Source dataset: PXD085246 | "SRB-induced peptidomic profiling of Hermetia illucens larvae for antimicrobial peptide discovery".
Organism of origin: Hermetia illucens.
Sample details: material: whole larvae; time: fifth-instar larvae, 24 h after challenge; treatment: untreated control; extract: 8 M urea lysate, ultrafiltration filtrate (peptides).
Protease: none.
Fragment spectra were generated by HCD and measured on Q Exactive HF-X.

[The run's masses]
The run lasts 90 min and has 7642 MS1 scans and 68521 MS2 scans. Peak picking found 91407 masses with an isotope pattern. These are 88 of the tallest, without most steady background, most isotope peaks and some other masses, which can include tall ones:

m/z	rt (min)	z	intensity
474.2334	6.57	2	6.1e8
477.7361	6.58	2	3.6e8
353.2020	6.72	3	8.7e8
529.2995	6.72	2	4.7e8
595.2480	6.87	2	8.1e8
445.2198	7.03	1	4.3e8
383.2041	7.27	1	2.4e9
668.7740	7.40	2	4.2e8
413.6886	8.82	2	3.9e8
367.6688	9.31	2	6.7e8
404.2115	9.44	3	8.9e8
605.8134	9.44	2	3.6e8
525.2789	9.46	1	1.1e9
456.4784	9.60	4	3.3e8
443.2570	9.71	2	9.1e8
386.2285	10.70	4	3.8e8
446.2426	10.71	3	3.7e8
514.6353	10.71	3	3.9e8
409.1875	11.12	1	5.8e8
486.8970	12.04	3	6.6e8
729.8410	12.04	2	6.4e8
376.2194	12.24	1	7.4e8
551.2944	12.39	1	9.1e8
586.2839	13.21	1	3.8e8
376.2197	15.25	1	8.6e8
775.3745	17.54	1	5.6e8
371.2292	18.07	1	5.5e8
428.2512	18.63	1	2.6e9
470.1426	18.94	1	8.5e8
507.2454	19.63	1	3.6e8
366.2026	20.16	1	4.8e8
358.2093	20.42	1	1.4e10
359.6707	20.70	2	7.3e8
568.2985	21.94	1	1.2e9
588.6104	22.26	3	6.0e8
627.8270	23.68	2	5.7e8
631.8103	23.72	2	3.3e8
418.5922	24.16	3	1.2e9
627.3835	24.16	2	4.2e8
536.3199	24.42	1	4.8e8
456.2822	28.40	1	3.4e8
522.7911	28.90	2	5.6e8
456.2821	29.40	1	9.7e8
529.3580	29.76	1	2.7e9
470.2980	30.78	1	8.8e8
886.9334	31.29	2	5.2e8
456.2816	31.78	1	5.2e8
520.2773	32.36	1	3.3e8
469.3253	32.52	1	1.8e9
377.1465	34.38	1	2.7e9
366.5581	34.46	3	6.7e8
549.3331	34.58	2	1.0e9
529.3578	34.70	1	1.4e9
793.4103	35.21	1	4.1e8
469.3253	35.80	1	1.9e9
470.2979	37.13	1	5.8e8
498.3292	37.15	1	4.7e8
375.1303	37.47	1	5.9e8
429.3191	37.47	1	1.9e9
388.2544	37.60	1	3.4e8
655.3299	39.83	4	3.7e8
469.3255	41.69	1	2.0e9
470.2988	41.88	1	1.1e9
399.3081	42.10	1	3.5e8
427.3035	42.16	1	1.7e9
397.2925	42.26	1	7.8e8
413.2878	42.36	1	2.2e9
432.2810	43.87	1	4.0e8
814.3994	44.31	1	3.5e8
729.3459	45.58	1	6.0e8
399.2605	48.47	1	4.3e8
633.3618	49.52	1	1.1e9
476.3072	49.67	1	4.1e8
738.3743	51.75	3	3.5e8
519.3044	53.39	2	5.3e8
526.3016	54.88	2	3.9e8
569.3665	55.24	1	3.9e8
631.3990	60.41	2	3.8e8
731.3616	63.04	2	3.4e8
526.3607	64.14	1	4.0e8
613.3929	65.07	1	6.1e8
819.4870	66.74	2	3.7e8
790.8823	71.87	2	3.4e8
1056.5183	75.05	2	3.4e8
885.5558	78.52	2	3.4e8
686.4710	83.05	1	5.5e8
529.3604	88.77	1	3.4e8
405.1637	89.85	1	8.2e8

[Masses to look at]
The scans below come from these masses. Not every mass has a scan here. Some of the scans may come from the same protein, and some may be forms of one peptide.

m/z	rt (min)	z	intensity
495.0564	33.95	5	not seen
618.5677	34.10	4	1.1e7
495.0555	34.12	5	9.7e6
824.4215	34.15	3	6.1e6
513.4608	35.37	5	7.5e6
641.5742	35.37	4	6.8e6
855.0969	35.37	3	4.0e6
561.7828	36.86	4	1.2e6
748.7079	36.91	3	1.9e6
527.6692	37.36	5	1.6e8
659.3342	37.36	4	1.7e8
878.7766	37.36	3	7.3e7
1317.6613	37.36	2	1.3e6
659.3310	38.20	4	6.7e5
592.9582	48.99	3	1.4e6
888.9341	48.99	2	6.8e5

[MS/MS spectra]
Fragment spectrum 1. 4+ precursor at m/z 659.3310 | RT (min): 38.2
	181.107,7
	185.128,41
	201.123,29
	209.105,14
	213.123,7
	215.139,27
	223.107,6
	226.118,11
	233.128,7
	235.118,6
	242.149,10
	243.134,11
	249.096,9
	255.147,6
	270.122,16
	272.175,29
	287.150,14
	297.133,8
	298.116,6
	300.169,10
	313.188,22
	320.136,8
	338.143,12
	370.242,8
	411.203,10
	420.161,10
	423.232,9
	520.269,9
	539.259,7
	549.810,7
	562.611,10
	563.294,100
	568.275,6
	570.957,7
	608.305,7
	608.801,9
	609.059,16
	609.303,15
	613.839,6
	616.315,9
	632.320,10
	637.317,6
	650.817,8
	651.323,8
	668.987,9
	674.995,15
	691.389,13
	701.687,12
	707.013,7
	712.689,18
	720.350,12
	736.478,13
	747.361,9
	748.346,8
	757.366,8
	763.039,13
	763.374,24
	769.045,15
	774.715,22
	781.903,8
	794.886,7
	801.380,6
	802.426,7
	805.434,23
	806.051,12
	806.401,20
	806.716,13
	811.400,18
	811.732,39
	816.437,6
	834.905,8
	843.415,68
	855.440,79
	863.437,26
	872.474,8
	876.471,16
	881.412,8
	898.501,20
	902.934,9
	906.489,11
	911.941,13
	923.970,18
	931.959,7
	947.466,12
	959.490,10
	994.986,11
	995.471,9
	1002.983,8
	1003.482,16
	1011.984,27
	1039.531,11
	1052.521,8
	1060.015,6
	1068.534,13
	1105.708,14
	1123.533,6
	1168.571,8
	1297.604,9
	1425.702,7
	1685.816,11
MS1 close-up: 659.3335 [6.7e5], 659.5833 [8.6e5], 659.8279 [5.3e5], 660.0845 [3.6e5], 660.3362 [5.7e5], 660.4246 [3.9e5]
Matches: {"ALQWIEAHPYKEEYANKPQRY": "confident, 99%"}
Source protein: Pupal cuticle protein Edg-78E (HERILL_LOCUS13159, A0A7R8Z2C7)
Peak identities:
mz,ion
185.13,b(2)
313.19,b(3)
320.14,internal EAH-H2O
338.14,internal EAH
520.27,y(8)++
562.61,y(13)+++
563.29,y(4)
608.31,y(14)+++
675.00,y(16)+++
691.39,y(5)
712.69,y(17)+++
774.72,y(18)+++
794.89,y(12)++
805.43,y(6)
834.91,y(13)-NH3++
843.42,y(13)++
876.47,y(7)
902.93,y(14)-H2O++
911.94,y(14)++
947.47,y(15)++
1002.98,y(16)-H2O++
1003.48,y(16)-NH3++
1011.98,y(16)++
1039.53,y(8)
1060.02,y(17)-NH3++
1068.53,y(17)++
1168.57,y(9)
1297.60,y(10)
1425.70,y(11)
1685.82,y(13)

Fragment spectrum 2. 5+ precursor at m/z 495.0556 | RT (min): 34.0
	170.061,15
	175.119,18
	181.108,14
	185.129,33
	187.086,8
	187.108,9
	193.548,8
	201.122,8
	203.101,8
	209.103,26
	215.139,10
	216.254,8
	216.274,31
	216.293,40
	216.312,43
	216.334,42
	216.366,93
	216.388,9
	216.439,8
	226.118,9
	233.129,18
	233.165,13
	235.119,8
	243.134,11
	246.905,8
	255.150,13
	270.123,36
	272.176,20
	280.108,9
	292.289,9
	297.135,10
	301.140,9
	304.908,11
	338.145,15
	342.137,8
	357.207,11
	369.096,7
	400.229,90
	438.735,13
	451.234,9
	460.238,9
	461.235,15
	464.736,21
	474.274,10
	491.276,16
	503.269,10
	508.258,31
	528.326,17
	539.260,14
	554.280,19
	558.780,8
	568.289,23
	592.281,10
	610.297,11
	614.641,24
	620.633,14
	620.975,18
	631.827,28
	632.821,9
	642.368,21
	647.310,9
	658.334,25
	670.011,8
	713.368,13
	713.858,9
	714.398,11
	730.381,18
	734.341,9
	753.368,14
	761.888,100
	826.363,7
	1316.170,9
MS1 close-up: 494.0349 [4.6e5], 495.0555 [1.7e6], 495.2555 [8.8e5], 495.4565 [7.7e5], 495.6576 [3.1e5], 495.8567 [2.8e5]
Compared with scan 1, the neutral mass is about 163.05 Da lighter. Shared peaks include scan 1's b(2). Moved by the same mass, divided by the ion's charge: that scan's y(4) to 400.23 (y(3) here), y(5) to 528.33 (y(4) here), y(6) to 642.37 (y(5) here), y(8)++ to 438.74 (y(7)++ here), y(12)++ to 713.37 (y(11)++ here).
Matches: {"ALQWIEAHPYKEEYANKPQR": "confident, 99%"}
Source protein: Pupal cuticle protein Edg-78E (HERILL_LOCUS13159, A0A7R8Z2C7)
Peak identities:
mz,ion
175.12,y(1)
185.13,b(2)
338.15,internal EAH
357.21,y(6)++
400.23,y(3)
438.74,y(7)++
508.26,y(12)+++
528.33,y(4)
558.78,y(9)-H2O++
620.63,y(15)+++
631.83,y(10)++
642.37,y(5)
658.33,y(16)+++
713.37,y(11)++
753.37,y(12)-NH3++
761.89,y(12)++

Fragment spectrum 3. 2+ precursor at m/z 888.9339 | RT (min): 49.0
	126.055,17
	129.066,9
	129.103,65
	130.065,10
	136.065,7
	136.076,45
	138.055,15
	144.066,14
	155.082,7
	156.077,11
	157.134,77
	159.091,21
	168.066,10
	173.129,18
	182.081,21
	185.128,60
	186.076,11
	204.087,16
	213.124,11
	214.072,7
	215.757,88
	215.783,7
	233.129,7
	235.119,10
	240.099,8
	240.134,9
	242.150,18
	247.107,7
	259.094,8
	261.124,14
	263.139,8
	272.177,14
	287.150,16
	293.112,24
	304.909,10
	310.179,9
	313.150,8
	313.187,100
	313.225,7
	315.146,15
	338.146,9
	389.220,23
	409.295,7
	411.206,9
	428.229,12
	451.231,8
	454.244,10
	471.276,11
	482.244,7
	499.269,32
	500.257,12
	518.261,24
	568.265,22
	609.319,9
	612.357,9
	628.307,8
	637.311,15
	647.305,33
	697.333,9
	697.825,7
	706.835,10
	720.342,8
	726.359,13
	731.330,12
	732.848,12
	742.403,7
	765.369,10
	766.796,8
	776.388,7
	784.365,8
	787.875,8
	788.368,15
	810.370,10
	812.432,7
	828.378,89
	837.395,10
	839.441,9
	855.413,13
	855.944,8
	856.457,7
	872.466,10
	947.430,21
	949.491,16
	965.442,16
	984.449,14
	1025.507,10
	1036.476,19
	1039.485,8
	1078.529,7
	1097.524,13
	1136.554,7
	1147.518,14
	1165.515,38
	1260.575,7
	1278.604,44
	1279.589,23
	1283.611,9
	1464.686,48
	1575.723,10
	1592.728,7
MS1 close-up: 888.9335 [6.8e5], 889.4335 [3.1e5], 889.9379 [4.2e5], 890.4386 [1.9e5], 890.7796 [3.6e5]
Relative to scan 1, this peptide measures about 857.44 Da lighter. Shared peaks include scan 1's b(2) and b(3). Shifted by that mass: that scan's y(11) to 568.27 (y(4) here), y(13) to 828.38 (y(6) here).
Matches: {"ALQWIEAHPYKEEY": "confident, 99%"}
Source protein: Pupal cuticle protein Edg-78E (HERILL_LOCUS13159, A0A7R8Z2C7)
Peak identities:
mz,ion
136.08,immonium Y
157.13,a(2)
159.09,immonium W
182.08,y(1)
185.13,b(2)
233.13,internal PY-CO
235.12,internal HP
242.15,internal LQ
259.09,internal EE
261.12,internal PY
287.15,internal QW-CO
293.11,y(2)-H2O
313.19,b(3)
315.15,internal QW
338.15,internal EAH
389.22,internal PYK
428.23,internal LQW
451.23,internal IEAH
471.28,a(4)
482.24,b(4)-NH3
499.27,b(4)
518.26,internal PYKE
568.27,y(4)
612.36,b(5)
647.31,internal PYKEE
731.33,y(5)
732.85,y(11)++
787.88,y(12)-H2O++
788.37,y(12)-NH3++
810.37,y(6)-H2O
812.43,b(7)
828.38,y(6)
947.43,y(7)-H2O
949.49,b(8)
965.44,y(7)
1036.48,y(8)
1147.52,y(9)-H2O
1165.52,y(9)
1260.58,y(10)-H2O
1278.60,y(10)
1464.69,y(11)
1575.72,y(12)-NH3
1592.73,y(12)

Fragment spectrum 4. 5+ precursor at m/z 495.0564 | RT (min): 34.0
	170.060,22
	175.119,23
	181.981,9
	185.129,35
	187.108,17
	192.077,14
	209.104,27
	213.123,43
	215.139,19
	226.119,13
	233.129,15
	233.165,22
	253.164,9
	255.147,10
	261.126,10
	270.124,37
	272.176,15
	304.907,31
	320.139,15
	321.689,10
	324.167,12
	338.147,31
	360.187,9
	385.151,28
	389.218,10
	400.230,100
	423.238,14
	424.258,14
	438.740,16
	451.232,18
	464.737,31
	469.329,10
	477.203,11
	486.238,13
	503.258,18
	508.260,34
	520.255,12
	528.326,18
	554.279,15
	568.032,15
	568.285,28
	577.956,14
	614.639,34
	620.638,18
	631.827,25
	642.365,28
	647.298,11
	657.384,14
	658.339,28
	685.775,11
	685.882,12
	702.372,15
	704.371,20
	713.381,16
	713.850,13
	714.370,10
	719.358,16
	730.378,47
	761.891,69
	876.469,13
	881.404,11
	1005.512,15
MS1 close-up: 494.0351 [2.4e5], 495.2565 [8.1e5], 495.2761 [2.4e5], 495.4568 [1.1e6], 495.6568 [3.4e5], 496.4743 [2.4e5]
The same precursor as scan 2 and at about the same time. The peaks in common include that scan's y(4), y(5), y(7)++, y(10)++, y(12)++, y(12)+++, y(15)+++ and y(16)+++.
Matches: {"ALQWIEAHPYKEEYANKPQR": "confident, 99%"}
Source protein: Pupal cuticle protein Edg-78E (HERILL_LOCUS13159, A0A7R8Z2C7)
Peak identities:
mz,ion
175.12,y(1)
185.13,b(2)
321.69,y(5)++
338.15,internal EAH
389.22,internal PYK
400.23,y(3)
438.74,y(7)++
451.23,internal IEAH
503.26,y(8)++
508.26,y(12)+++
528.33,y(4)
620.64,y(15)+++
631.83,y(10)++
642.37,y(5)
658.34,y(16)+++
761.89,y(12)++
876.47,y(7)
1005.51,y(8)

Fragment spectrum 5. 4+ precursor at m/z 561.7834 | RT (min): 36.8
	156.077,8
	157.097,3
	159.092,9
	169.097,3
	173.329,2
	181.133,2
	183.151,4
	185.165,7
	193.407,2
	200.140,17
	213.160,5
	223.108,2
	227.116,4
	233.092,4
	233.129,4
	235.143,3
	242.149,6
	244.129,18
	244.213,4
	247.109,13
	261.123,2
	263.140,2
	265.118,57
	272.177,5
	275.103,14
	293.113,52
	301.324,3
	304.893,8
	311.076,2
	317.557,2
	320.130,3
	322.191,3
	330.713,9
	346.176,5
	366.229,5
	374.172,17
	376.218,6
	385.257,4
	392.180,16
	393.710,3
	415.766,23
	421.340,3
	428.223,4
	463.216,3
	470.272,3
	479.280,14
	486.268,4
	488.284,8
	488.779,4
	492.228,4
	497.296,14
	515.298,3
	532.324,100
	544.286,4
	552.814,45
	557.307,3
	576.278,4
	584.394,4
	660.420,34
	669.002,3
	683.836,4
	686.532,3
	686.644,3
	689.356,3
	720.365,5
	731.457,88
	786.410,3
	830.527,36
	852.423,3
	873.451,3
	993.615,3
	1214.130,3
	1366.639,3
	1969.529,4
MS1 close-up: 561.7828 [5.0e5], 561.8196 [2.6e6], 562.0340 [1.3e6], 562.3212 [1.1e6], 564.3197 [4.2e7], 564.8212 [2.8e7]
Matches: {"LQWIEAHPYKEEYANKPQ": "fairly confident, 90%"}
Source protein: Pupal cuticle protein Edg-78E (HERILL_LOCUS13159, A0A7R8Z2C7)
Peak identities:
mz,ion
159.09,immonium W
242.15,b(2)
244.13,y(2)
428.22,b(3)
486.27,y(4)
557.31,y(5)
683.84,y(11)++
689.36,b(11)-H2O++
720.37,y(6)

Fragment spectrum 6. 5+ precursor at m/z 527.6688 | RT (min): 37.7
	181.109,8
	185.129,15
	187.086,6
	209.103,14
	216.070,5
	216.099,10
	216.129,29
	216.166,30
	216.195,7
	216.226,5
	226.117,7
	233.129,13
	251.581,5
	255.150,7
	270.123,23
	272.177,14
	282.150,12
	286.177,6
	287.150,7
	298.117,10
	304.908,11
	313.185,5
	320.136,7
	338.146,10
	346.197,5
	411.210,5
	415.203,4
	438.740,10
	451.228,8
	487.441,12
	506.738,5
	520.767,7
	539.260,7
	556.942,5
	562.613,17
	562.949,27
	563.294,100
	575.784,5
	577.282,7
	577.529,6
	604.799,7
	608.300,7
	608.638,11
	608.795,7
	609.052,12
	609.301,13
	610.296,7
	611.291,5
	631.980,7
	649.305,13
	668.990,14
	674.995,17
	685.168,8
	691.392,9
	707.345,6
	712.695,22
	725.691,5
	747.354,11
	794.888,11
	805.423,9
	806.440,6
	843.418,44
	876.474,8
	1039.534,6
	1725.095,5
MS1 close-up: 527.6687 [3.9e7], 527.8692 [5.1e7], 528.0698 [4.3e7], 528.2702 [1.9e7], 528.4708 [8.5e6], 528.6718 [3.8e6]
The same neutral mass as scan 1, at another charge. The peaks in common include that scan's y(7), y(8), y(12)++, y(13)++, y(13)+++, y(14)+++, y(16)+++ and y(17)+++.
Matches: {"ALQWIEAHPYKEEYANKPQRY": "confident, 99%"}
Source protein: Pupal cuticle protein Edg-78E (HERILL_LOCUS13159, A0A7R8Z2C7)
Peak identities:
mz,ion
181.11,internal AH-CO
185.13,b(2)
209.10,internal AH
226.12,internal PQ
282.15,y(4)++
313.19,b(3)
320.14,internal EAH-H2O
338.15,internal EAH
346.20,y(5)++
438.74,y(7)++
451.23,internal IEAH
562.61,y(13)+++
562.95,y(13)+++ 13C
563.29,y(4)
575.78,y(9)-H2O++
608.30,y(14)+++
608.64,y(14)+++ 13C
631.98,y(15)+++
649.31,y(10)++
675.00,y(16)+++
691.39,y(5)
712.70,y(17)+++
794.89,y(12)++
805.42,y(6)
843.42,y(13)++
876.47,y(7)
1039.53,y(8)

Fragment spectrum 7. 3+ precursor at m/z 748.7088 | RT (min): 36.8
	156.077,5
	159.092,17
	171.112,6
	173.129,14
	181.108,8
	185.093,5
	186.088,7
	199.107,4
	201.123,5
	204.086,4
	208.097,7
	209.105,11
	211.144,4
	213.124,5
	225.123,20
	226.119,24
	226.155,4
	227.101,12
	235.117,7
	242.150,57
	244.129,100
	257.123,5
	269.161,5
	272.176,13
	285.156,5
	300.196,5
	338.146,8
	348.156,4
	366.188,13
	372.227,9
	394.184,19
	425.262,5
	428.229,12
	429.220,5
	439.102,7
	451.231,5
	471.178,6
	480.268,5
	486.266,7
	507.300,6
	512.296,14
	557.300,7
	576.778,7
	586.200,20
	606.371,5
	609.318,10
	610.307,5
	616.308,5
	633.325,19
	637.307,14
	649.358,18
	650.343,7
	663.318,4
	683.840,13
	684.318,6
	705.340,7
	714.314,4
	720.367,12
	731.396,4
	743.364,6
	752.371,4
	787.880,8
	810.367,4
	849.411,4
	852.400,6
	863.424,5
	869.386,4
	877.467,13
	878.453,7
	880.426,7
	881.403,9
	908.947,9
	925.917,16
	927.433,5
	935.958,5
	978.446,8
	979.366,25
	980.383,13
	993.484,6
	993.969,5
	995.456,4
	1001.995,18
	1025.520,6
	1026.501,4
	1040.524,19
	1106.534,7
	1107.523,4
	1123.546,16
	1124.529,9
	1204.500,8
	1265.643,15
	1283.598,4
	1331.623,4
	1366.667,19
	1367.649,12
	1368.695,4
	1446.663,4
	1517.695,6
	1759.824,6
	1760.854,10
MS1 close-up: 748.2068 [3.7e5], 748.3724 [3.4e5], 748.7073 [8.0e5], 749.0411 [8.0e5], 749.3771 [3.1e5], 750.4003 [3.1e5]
Same neutral mass as scan 5, at another charge and at about the same time. Shared peaks include scan 5's b(2), b(3), y(2), y(4), y(5), y(6) and y(11)++.
Matches: {"LQWIEAHPYKEEYANKPQ": "confident, 99%"}
Source protein: Pupal cuticle protein Edg-78E (HERILL_LOCUS13159, A0A7R8Z2C7)
Peak identities:
mz,ion
159.09,immonium W
225.12,b(2)-NH3
226.12,y(2)-H2O
227.10,y(2)-NH3
242.15,b(2)
244.13,y(2)
338.15,internal EAH
372.23,y(3)
428.23,b(3)
451.23,internal IEAH
486.27,y(4)
557.30,y(5)
683.84,y(11)++
720.37,y(6)
743.36,y(12)-H2O++
752.37,y(12)++
787.88,y(13)++
810.37,internal PYKEEY
849.41,y(7)
852.40,y(14)++
878.45,b(7)
908.95,y(15)++
978.45,y(8)
993.48,y(16)-NH3++
1002.00,y(16)++
1040.52,b(17)-H2O++
1106.53,y(9)
1366.67,y(11)

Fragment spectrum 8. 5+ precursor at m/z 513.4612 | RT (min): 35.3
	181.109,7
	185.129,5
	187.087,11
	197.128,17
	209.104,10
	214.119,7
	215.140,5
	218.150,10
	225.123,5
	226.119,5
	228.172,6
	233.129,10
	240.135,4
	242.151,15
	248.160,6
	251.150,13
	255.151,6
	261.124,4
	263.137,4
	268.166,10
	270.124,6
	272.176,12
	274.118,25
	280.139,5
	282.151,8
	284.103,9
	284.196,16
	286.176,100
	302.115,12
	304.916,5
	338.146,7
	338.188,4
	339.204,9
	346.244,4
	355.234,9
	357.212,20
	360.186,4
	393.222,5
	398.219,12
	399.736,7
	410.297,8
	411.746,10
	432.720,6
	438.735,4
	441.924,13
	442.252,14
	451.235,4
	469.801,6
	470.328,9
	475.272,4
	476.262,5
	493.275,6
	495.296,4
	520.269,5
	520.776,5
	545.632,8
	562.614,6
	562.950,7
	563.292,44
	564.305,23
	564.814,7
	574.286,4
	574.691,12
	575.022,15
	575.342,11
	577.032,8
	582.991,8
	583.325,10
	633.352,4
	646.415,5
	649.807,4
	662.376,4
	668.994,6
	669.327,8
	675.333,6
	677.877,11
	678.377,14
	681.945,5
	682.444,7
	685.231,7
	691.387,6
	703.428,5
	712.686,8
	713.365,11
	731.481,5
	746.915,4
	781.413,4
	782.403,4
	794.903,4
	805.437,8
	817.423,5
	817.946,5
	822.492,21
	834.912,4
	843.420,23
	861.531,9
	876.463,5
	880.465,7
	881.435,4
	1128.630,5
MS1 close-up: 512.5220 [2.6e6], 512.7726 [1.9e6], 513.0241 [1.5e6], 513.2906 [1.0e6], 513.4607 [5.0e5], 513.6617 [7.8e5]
Against scan 1, the neutral mass is about 71.03 Da lighter. The peaks in common include that scan's y(5), y(6), y(7), y(8)++, y(12)++, y(13)++, y(13)+++ and y(17)+++.
Matches: {"LQWIEAHPYKEEYANKPQRY": "confident, 99%"}
Source protein: Pupal cuticle protein Edg-78E (HERILL_LOCUS13159, A0A7R8Z2C7)
Peak identities:
mz,ion
225.12,b(2)-NH3
242.15,b(2)
282.15,y(4)++
338.19,y(2)
438.74,y(7)++
520.27,y(8)++
562.61,y(13)+++
562.95,y(13)+++ 13C
563.29,y(4)
691.39,y(5)
712.69,y(17)+++
713.37,y(11)++
794.90,y(12)++
805.44,y(6)
834.91,y(13)-NH3++
843.42,y(13)++
876.46,y(7)

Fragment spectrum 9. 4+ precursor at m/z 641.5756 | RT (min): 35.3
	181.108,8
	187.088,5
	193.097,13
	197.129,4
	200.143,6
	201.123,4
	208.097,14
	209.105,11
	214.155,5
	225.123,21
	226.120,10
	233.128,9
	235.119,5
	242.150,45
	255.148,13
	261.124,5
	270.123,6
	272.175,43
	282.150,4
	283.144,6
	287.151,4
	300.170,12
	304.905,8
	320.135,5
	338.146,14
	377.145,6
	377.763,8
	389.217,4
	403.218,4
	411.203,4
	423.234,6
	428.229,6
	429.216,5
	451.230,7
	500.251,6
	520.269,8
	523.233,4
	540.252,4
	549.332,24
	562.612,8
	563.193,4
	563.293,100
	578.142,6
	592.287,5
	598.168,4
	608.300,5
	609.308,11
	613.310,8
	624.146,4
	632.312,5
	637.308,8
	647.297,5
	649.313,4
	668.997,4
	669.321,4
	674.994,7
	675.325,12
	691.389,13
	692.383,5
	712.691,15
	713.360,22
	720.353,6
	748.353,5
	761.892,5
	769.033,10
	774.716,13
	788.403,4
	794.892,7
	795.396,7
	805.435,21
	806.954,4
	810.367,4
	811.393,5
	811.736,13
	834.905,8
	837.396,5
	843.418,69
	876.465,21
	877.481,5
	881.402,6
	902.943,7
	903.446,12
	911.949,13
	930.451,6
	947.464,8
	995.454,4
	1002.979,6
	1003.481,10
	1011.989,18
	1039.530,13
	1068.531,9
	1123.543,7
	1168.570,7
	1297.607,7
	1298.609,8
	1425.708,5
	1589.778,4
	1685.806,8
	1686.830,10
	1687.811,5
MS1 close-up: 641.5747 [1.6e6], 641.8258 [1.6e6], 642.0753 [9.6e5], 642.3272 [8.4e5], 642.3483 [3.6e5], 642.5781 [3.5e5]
The same neutral mass as scan 8, at another charge and at about the same time. The peaks in common include that scan's y(6), y(7), y(8)++, y(11)++, y(12)++, y(13)++, y(13)+++ and y(17)+++.
Matches: {"LQWIEAHPYKEEYANKPQRY": "confident, 99%"}
Source protein: Pupal cuticle protein Edg-78E (HERILL_LOCUS13159, A0A7R8Z2C7)
Peak identities:
mz,ion
181.11,internal AH-CO
209.11,internal AH
214.16,a(2)
225.12,b(2)-NH3
226.12,internal PQ
233.13,internal PY-CO
235.12,internal HP
242.15,b(2)
261.12,internal PY
272.18,internal WI-CO
282.15,y(4)++
300.17,internal WI
320.14,internal EAH-H2O
338.15,internal EAH
389.22,internal PYK
403.22,y(6)++
411.20,b(3)-NH3
428.23,b(3)
429.22,internal WIE
451.23,internal IEAH
500.25,internal WIEA
520.27,y(8)++
562.61,y(13)+++
563.29,y(4)
608.30,y(14)+++
649.31,y(10)++
674.99,y(16)+++
675.33,y(16)+++ 13C
691.39,y(5)
712.69,y(17)+++
713.36,y(11)++
774.72,y(18)+++
788.40,y(6)-NH3
794.89,y(12)++
795.40,y(12)++ 13C
805.44,y(6)
810.37,internal PYKEEY
834.91,y(13)-NH3++
843.42,y(13)++
876.47,y(7)
902.94,y(14)-H2O++
903.45,y(14)-H2O++ 13C
911.95,y(14)++
947.46,y(15)++
1002.98,y(16)-H2O++
1003.48,y(16)-NH3++
1011.99,y(16)++
1039.53,y(8)
1068.53,y(17)++
1168.57,y(9)
1297.61,y(10)
1298.61,y(10) 13C
1425.71,y(11)
1687.81,b(13)

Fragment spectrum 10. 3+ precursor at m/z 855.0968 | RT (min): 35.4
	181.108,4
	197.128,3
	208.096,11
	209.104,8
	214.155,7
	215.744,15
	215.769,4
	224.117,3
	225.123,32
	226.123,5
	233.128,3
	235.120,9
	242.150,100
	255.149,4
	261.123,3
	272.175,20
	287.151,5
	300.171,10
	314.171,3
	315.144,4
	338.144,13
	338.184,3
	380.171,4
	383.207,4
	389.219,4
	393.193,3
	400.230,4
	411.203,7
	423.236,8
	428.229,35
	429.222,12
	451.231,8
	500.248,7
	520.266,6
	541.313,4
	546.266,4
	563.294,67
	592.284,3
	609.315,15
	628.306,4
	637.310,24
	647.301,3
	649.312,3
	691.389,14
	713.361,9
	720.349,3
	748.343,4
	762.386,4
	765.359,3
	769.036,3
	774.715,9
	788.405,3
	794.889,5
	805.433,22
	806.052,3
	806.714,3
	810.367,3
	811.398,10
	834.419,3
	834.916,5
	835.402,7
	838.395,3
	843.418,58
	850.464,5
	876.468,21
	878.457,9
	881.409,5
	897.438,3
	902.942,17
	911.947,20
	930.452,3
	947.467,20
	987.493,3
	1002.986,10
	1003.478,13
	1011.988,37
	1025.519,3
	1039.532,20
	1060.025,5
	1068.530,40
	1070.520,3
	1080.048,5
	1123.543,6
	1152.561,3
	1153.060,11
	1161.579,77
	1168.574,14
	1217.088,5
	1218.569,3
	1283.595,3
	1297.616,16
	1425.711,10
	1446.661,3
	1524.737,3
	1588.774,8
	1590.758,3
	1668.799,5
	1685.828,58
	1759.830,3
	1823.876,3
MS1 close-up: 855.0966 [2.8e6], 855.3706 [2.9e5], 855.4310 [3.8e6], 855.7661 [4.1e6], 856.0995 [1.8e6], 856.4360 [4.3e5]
Same neutral mass as scan 8, in a different charge state and at about the same time. Recurring here: that scan's y(4), y(5), y(6), y(7), y(8)++, y(11)++, y(12)++ and y(13)++.
Matches: {"LQWIEAHPYKEEYANKPQRY": "confident, 99%"}
Source protein: Pupal cuticle protein Edg-78E (HERILL_LOCUS13159, A0A7R8Z2C7)
Peak identities:
mz,ion
181.11,internal AH-CO
209.10,internal AH
214.16,a(2)
225.12,b(2)-NH3
233.13,internal PY-CO
235.12,internal HP
242.15,b(2)
261.12,internal PY
272.18,internal WI-CO
287.15,internal QW-CO
300.17,internal WI
314.17,internal IEA
315.14,internal QW
338.14,internal EAH
338.18,y(2)
389.22,internal PYK
400.23,a(3)
411.20,b(3)-NH3
428.23,b(3)
451.23,internal IEAH
500.25,internal WIEA
520.27,y(8)++
541.31,b(4)
546.27,y(4)-NH3
563.29,y(4)
647.30,internal PYKEE
649.31,y(10)++
691.39,y(5)
713.36,y(11)++
774.72,y(18)+++
788.41,y(6)-NH3
794.89,y(12)++
805.43,y(6)
810.37,internal PYKEEY
834.42,y(13)-H2O++
834.92,y(13)-H2O++ 13C
835.40,b(13)-H2O++
843.42,y(13)++
876.47,y(7)
878.46,b(7)
902.94,y(14)-H2O++
911.95,y(14)++
947.47,y(15)++
1002.99,y(16)-H2O++
1003.48,y(16)-NH3++
1011.99,y(16)++
1039.53,y(8)
1060.03,y(17)-NH3++
1068.53,y(17)++
1152.56,y(18)-H2O++
1153.06,y(18)-NH3++
1161.58,y(18)++
1168.57,y(9)
1217.09,y(19)-NH3++
1297.62,y(10)
1425.71,y(11)
1524.74,b(12)
1588.77,y(12)
1668.80,y(13)-NH3
1685.83,y(13)

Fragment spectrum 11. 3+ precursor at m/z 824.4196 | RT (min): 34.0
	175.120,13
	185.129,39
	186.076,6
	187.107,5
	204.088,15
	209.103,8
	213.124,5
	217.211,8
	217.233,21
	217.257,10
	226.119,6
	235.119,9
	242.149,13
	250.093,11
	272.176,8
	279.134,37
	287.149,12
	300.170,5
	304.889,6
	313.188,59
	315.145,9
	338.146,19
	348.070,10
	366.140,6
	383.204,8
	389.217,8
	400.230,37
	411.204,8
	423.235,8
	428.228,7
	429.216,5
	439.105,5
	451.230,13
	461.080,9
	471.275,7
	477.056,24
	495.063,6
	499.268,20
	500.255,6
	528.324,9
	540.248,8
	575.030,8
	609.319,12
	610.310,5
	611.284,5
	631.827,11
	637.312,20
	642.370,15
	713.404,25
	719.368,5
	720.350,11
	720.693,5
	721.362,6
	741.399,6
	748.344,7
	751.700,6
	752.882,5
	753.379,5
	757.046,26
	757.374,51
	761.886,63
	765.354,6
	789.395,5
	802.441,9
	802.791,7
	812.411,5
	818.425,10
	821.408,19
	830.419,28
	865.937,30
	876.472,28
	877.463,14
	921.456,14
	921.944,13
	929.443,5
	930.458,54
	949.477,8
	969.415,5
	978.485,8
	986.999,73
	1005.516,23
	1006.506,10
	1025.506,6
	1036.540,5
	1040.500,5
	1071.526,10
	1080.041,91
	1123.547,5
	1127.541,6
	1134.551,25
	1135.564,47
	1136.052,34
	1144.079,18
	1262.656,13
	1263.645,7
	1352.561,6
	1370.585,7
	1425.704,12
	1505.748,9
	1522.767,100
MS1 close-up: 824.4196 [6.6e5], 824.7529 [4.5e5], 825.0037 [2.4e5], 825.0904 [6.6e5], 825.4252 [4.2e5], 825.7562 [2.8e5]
Same neutral mass as scan 2, at another charge and at about the same time. The peaks in common include scan 2's b(2), y(1), y(3), y(4), y(5), y(10)++ and y(12)++.
Matches: {"ALQWIEAHPYKEEYANKPQR": "confident, 99%"}
Source protein: Pupal cuticle protein Edg-78E (HERILL_LOCUS13159, A0A7R8Z2C7)
Peak identities:
mz,ion
175.12,y(1)
185.13,b(2)
209.10,internal AH
226.12,internal PQ
235.12,internal HP
242.15,internal LQ
272.18,internal WI-CO
287.15,internal QW-CO
300.17,internal WI
313.19,b(3)
315.15,internal QW
338.15,internal EAH
383.20,y(3)-NH3
389.22,internal PYK
400.23,y(3)
411.20,internal WIE-H2O
428.23,internal LQW
429.22,internal WIE
451.23,internal IEAH
471.28,a(4)
499.27,b(4)
500.26,internal WIEA
528.32,y(4)
631.83,y(10)++
642.37,y(5)
713.40,y(6)
741.40,b(6)
752.88,y(12)-H2O++
753.38,y(12)-NH3++
761.89,y(12)++
789.40,b(13)-H2O++
818.43,parent-H2O+++
821.41,y(13)-H2O++
830.42,y(13)++
865.94,y(14)++
876.47,y(7)
921.46,y(15)-H2O++
921.94,y(15)-NH3++
930.46,y(15)++
978.49,y(16)-NH3++
987.00,y(16)++
1005.52,y(8)
1071.53,y(17)-NH3++
1080.04,y(17)++
1134.55,y(9)
1135.56,y(18)-NH3++
1144.08,y(18)++
1262.66,y(10)
1425.70,y(11)
1505.75,y(12)-NH3
1522.77,y(12)

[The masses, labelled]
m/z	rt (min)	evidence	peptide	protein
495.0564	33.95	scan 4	ALQWIEAHPYKEEYANKPQR	Pupal cuticle protein Edg-78E (A0A7R8Z2C7)
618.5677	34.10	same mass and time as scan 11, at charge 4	ALQWIEAHPYKEEYANKPQR	Pupal cuticle protein Edg-78E (A0A7R8Z2C7)
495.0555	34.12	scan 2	ALQWIEAHPYKEEYANKPQR	Pupal cuticle protein Edg-78E (A0A7R8Z2C7)
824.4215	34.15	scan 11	ALQWIEAHPYKEEYANKPQR	Pupal cuticle protein Edg-78E (A0A7R8Z2C7)
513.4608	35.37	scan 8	LQWIEAHPYKEEYANKPQRY	Pupal cuticle protein Edg-78E (A0A7R8Z2C7)
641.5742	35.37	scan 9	LQWIEAHPYKEEYANKPQRY	Pupal cuticle protein Edg-78E (A0A7R8Z2C7)
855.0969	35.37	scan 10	LQWIEAHPYKEEYANKPQRY	Pupal cuticle protein Edg-78E (A0A7R8Z2C7)
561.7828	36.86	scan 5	LQWIEAHPYKEEYANKPQ	Pupal cuticle protein Edg-78E (A0A7R8Z2C7)
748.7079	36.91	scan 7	LQWIEAHPYKEEYANKPQ	Pupal cuticle protein Edg-78E (A0A7R8Z2C7)
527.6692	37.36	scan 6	ALQWIEAHPYKEEYANKPQRY	Pupal cuticle protein Edg-78E (A0A7R8Z2C7)
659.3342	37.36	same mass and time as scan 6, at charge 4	ALQWIEAHPYKEEYANKPQRY	Pupal cuticle protein Edg-78E (A0A7R8Z2C7)
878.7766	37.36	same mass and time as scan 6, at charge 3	ALQWIEAHPYKEEYANKPQRY	Pupal cuticle protein Edg-78E (A0A7R8Z2C7)
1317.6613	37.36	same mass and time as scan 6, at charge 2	ALQWIEAHPYKEEYANKPQRY	Pupal cuticle protein Edg-78E (A0A7R8Z2C7)
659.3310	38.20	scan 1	ALQWIEAHPYKEEYANKPQRY	Pupal cuticle protein Edg-78E (A0A7R8Z2C7)
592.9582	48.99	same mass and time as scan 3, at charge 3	ALQWIEAHPYKEEY	Pupal cuticle protein Edg-78E (A0A7R8Z2C7)
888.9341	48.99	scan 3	ALQWIEAHPYKEEY	Pupal cuticle protein Edg-78E (A0A7R8Z2C7)

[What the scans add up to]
- Scans 1, 2, 3, 4, 5, 6, 7, 8, 9, 10 and 11: 5 peptides of Pupal cuticle protein Edg-78E (HERILL_LOCUS13159, A0A7R8Z2C7). These scans cover residues 109-129 of its 129 residues.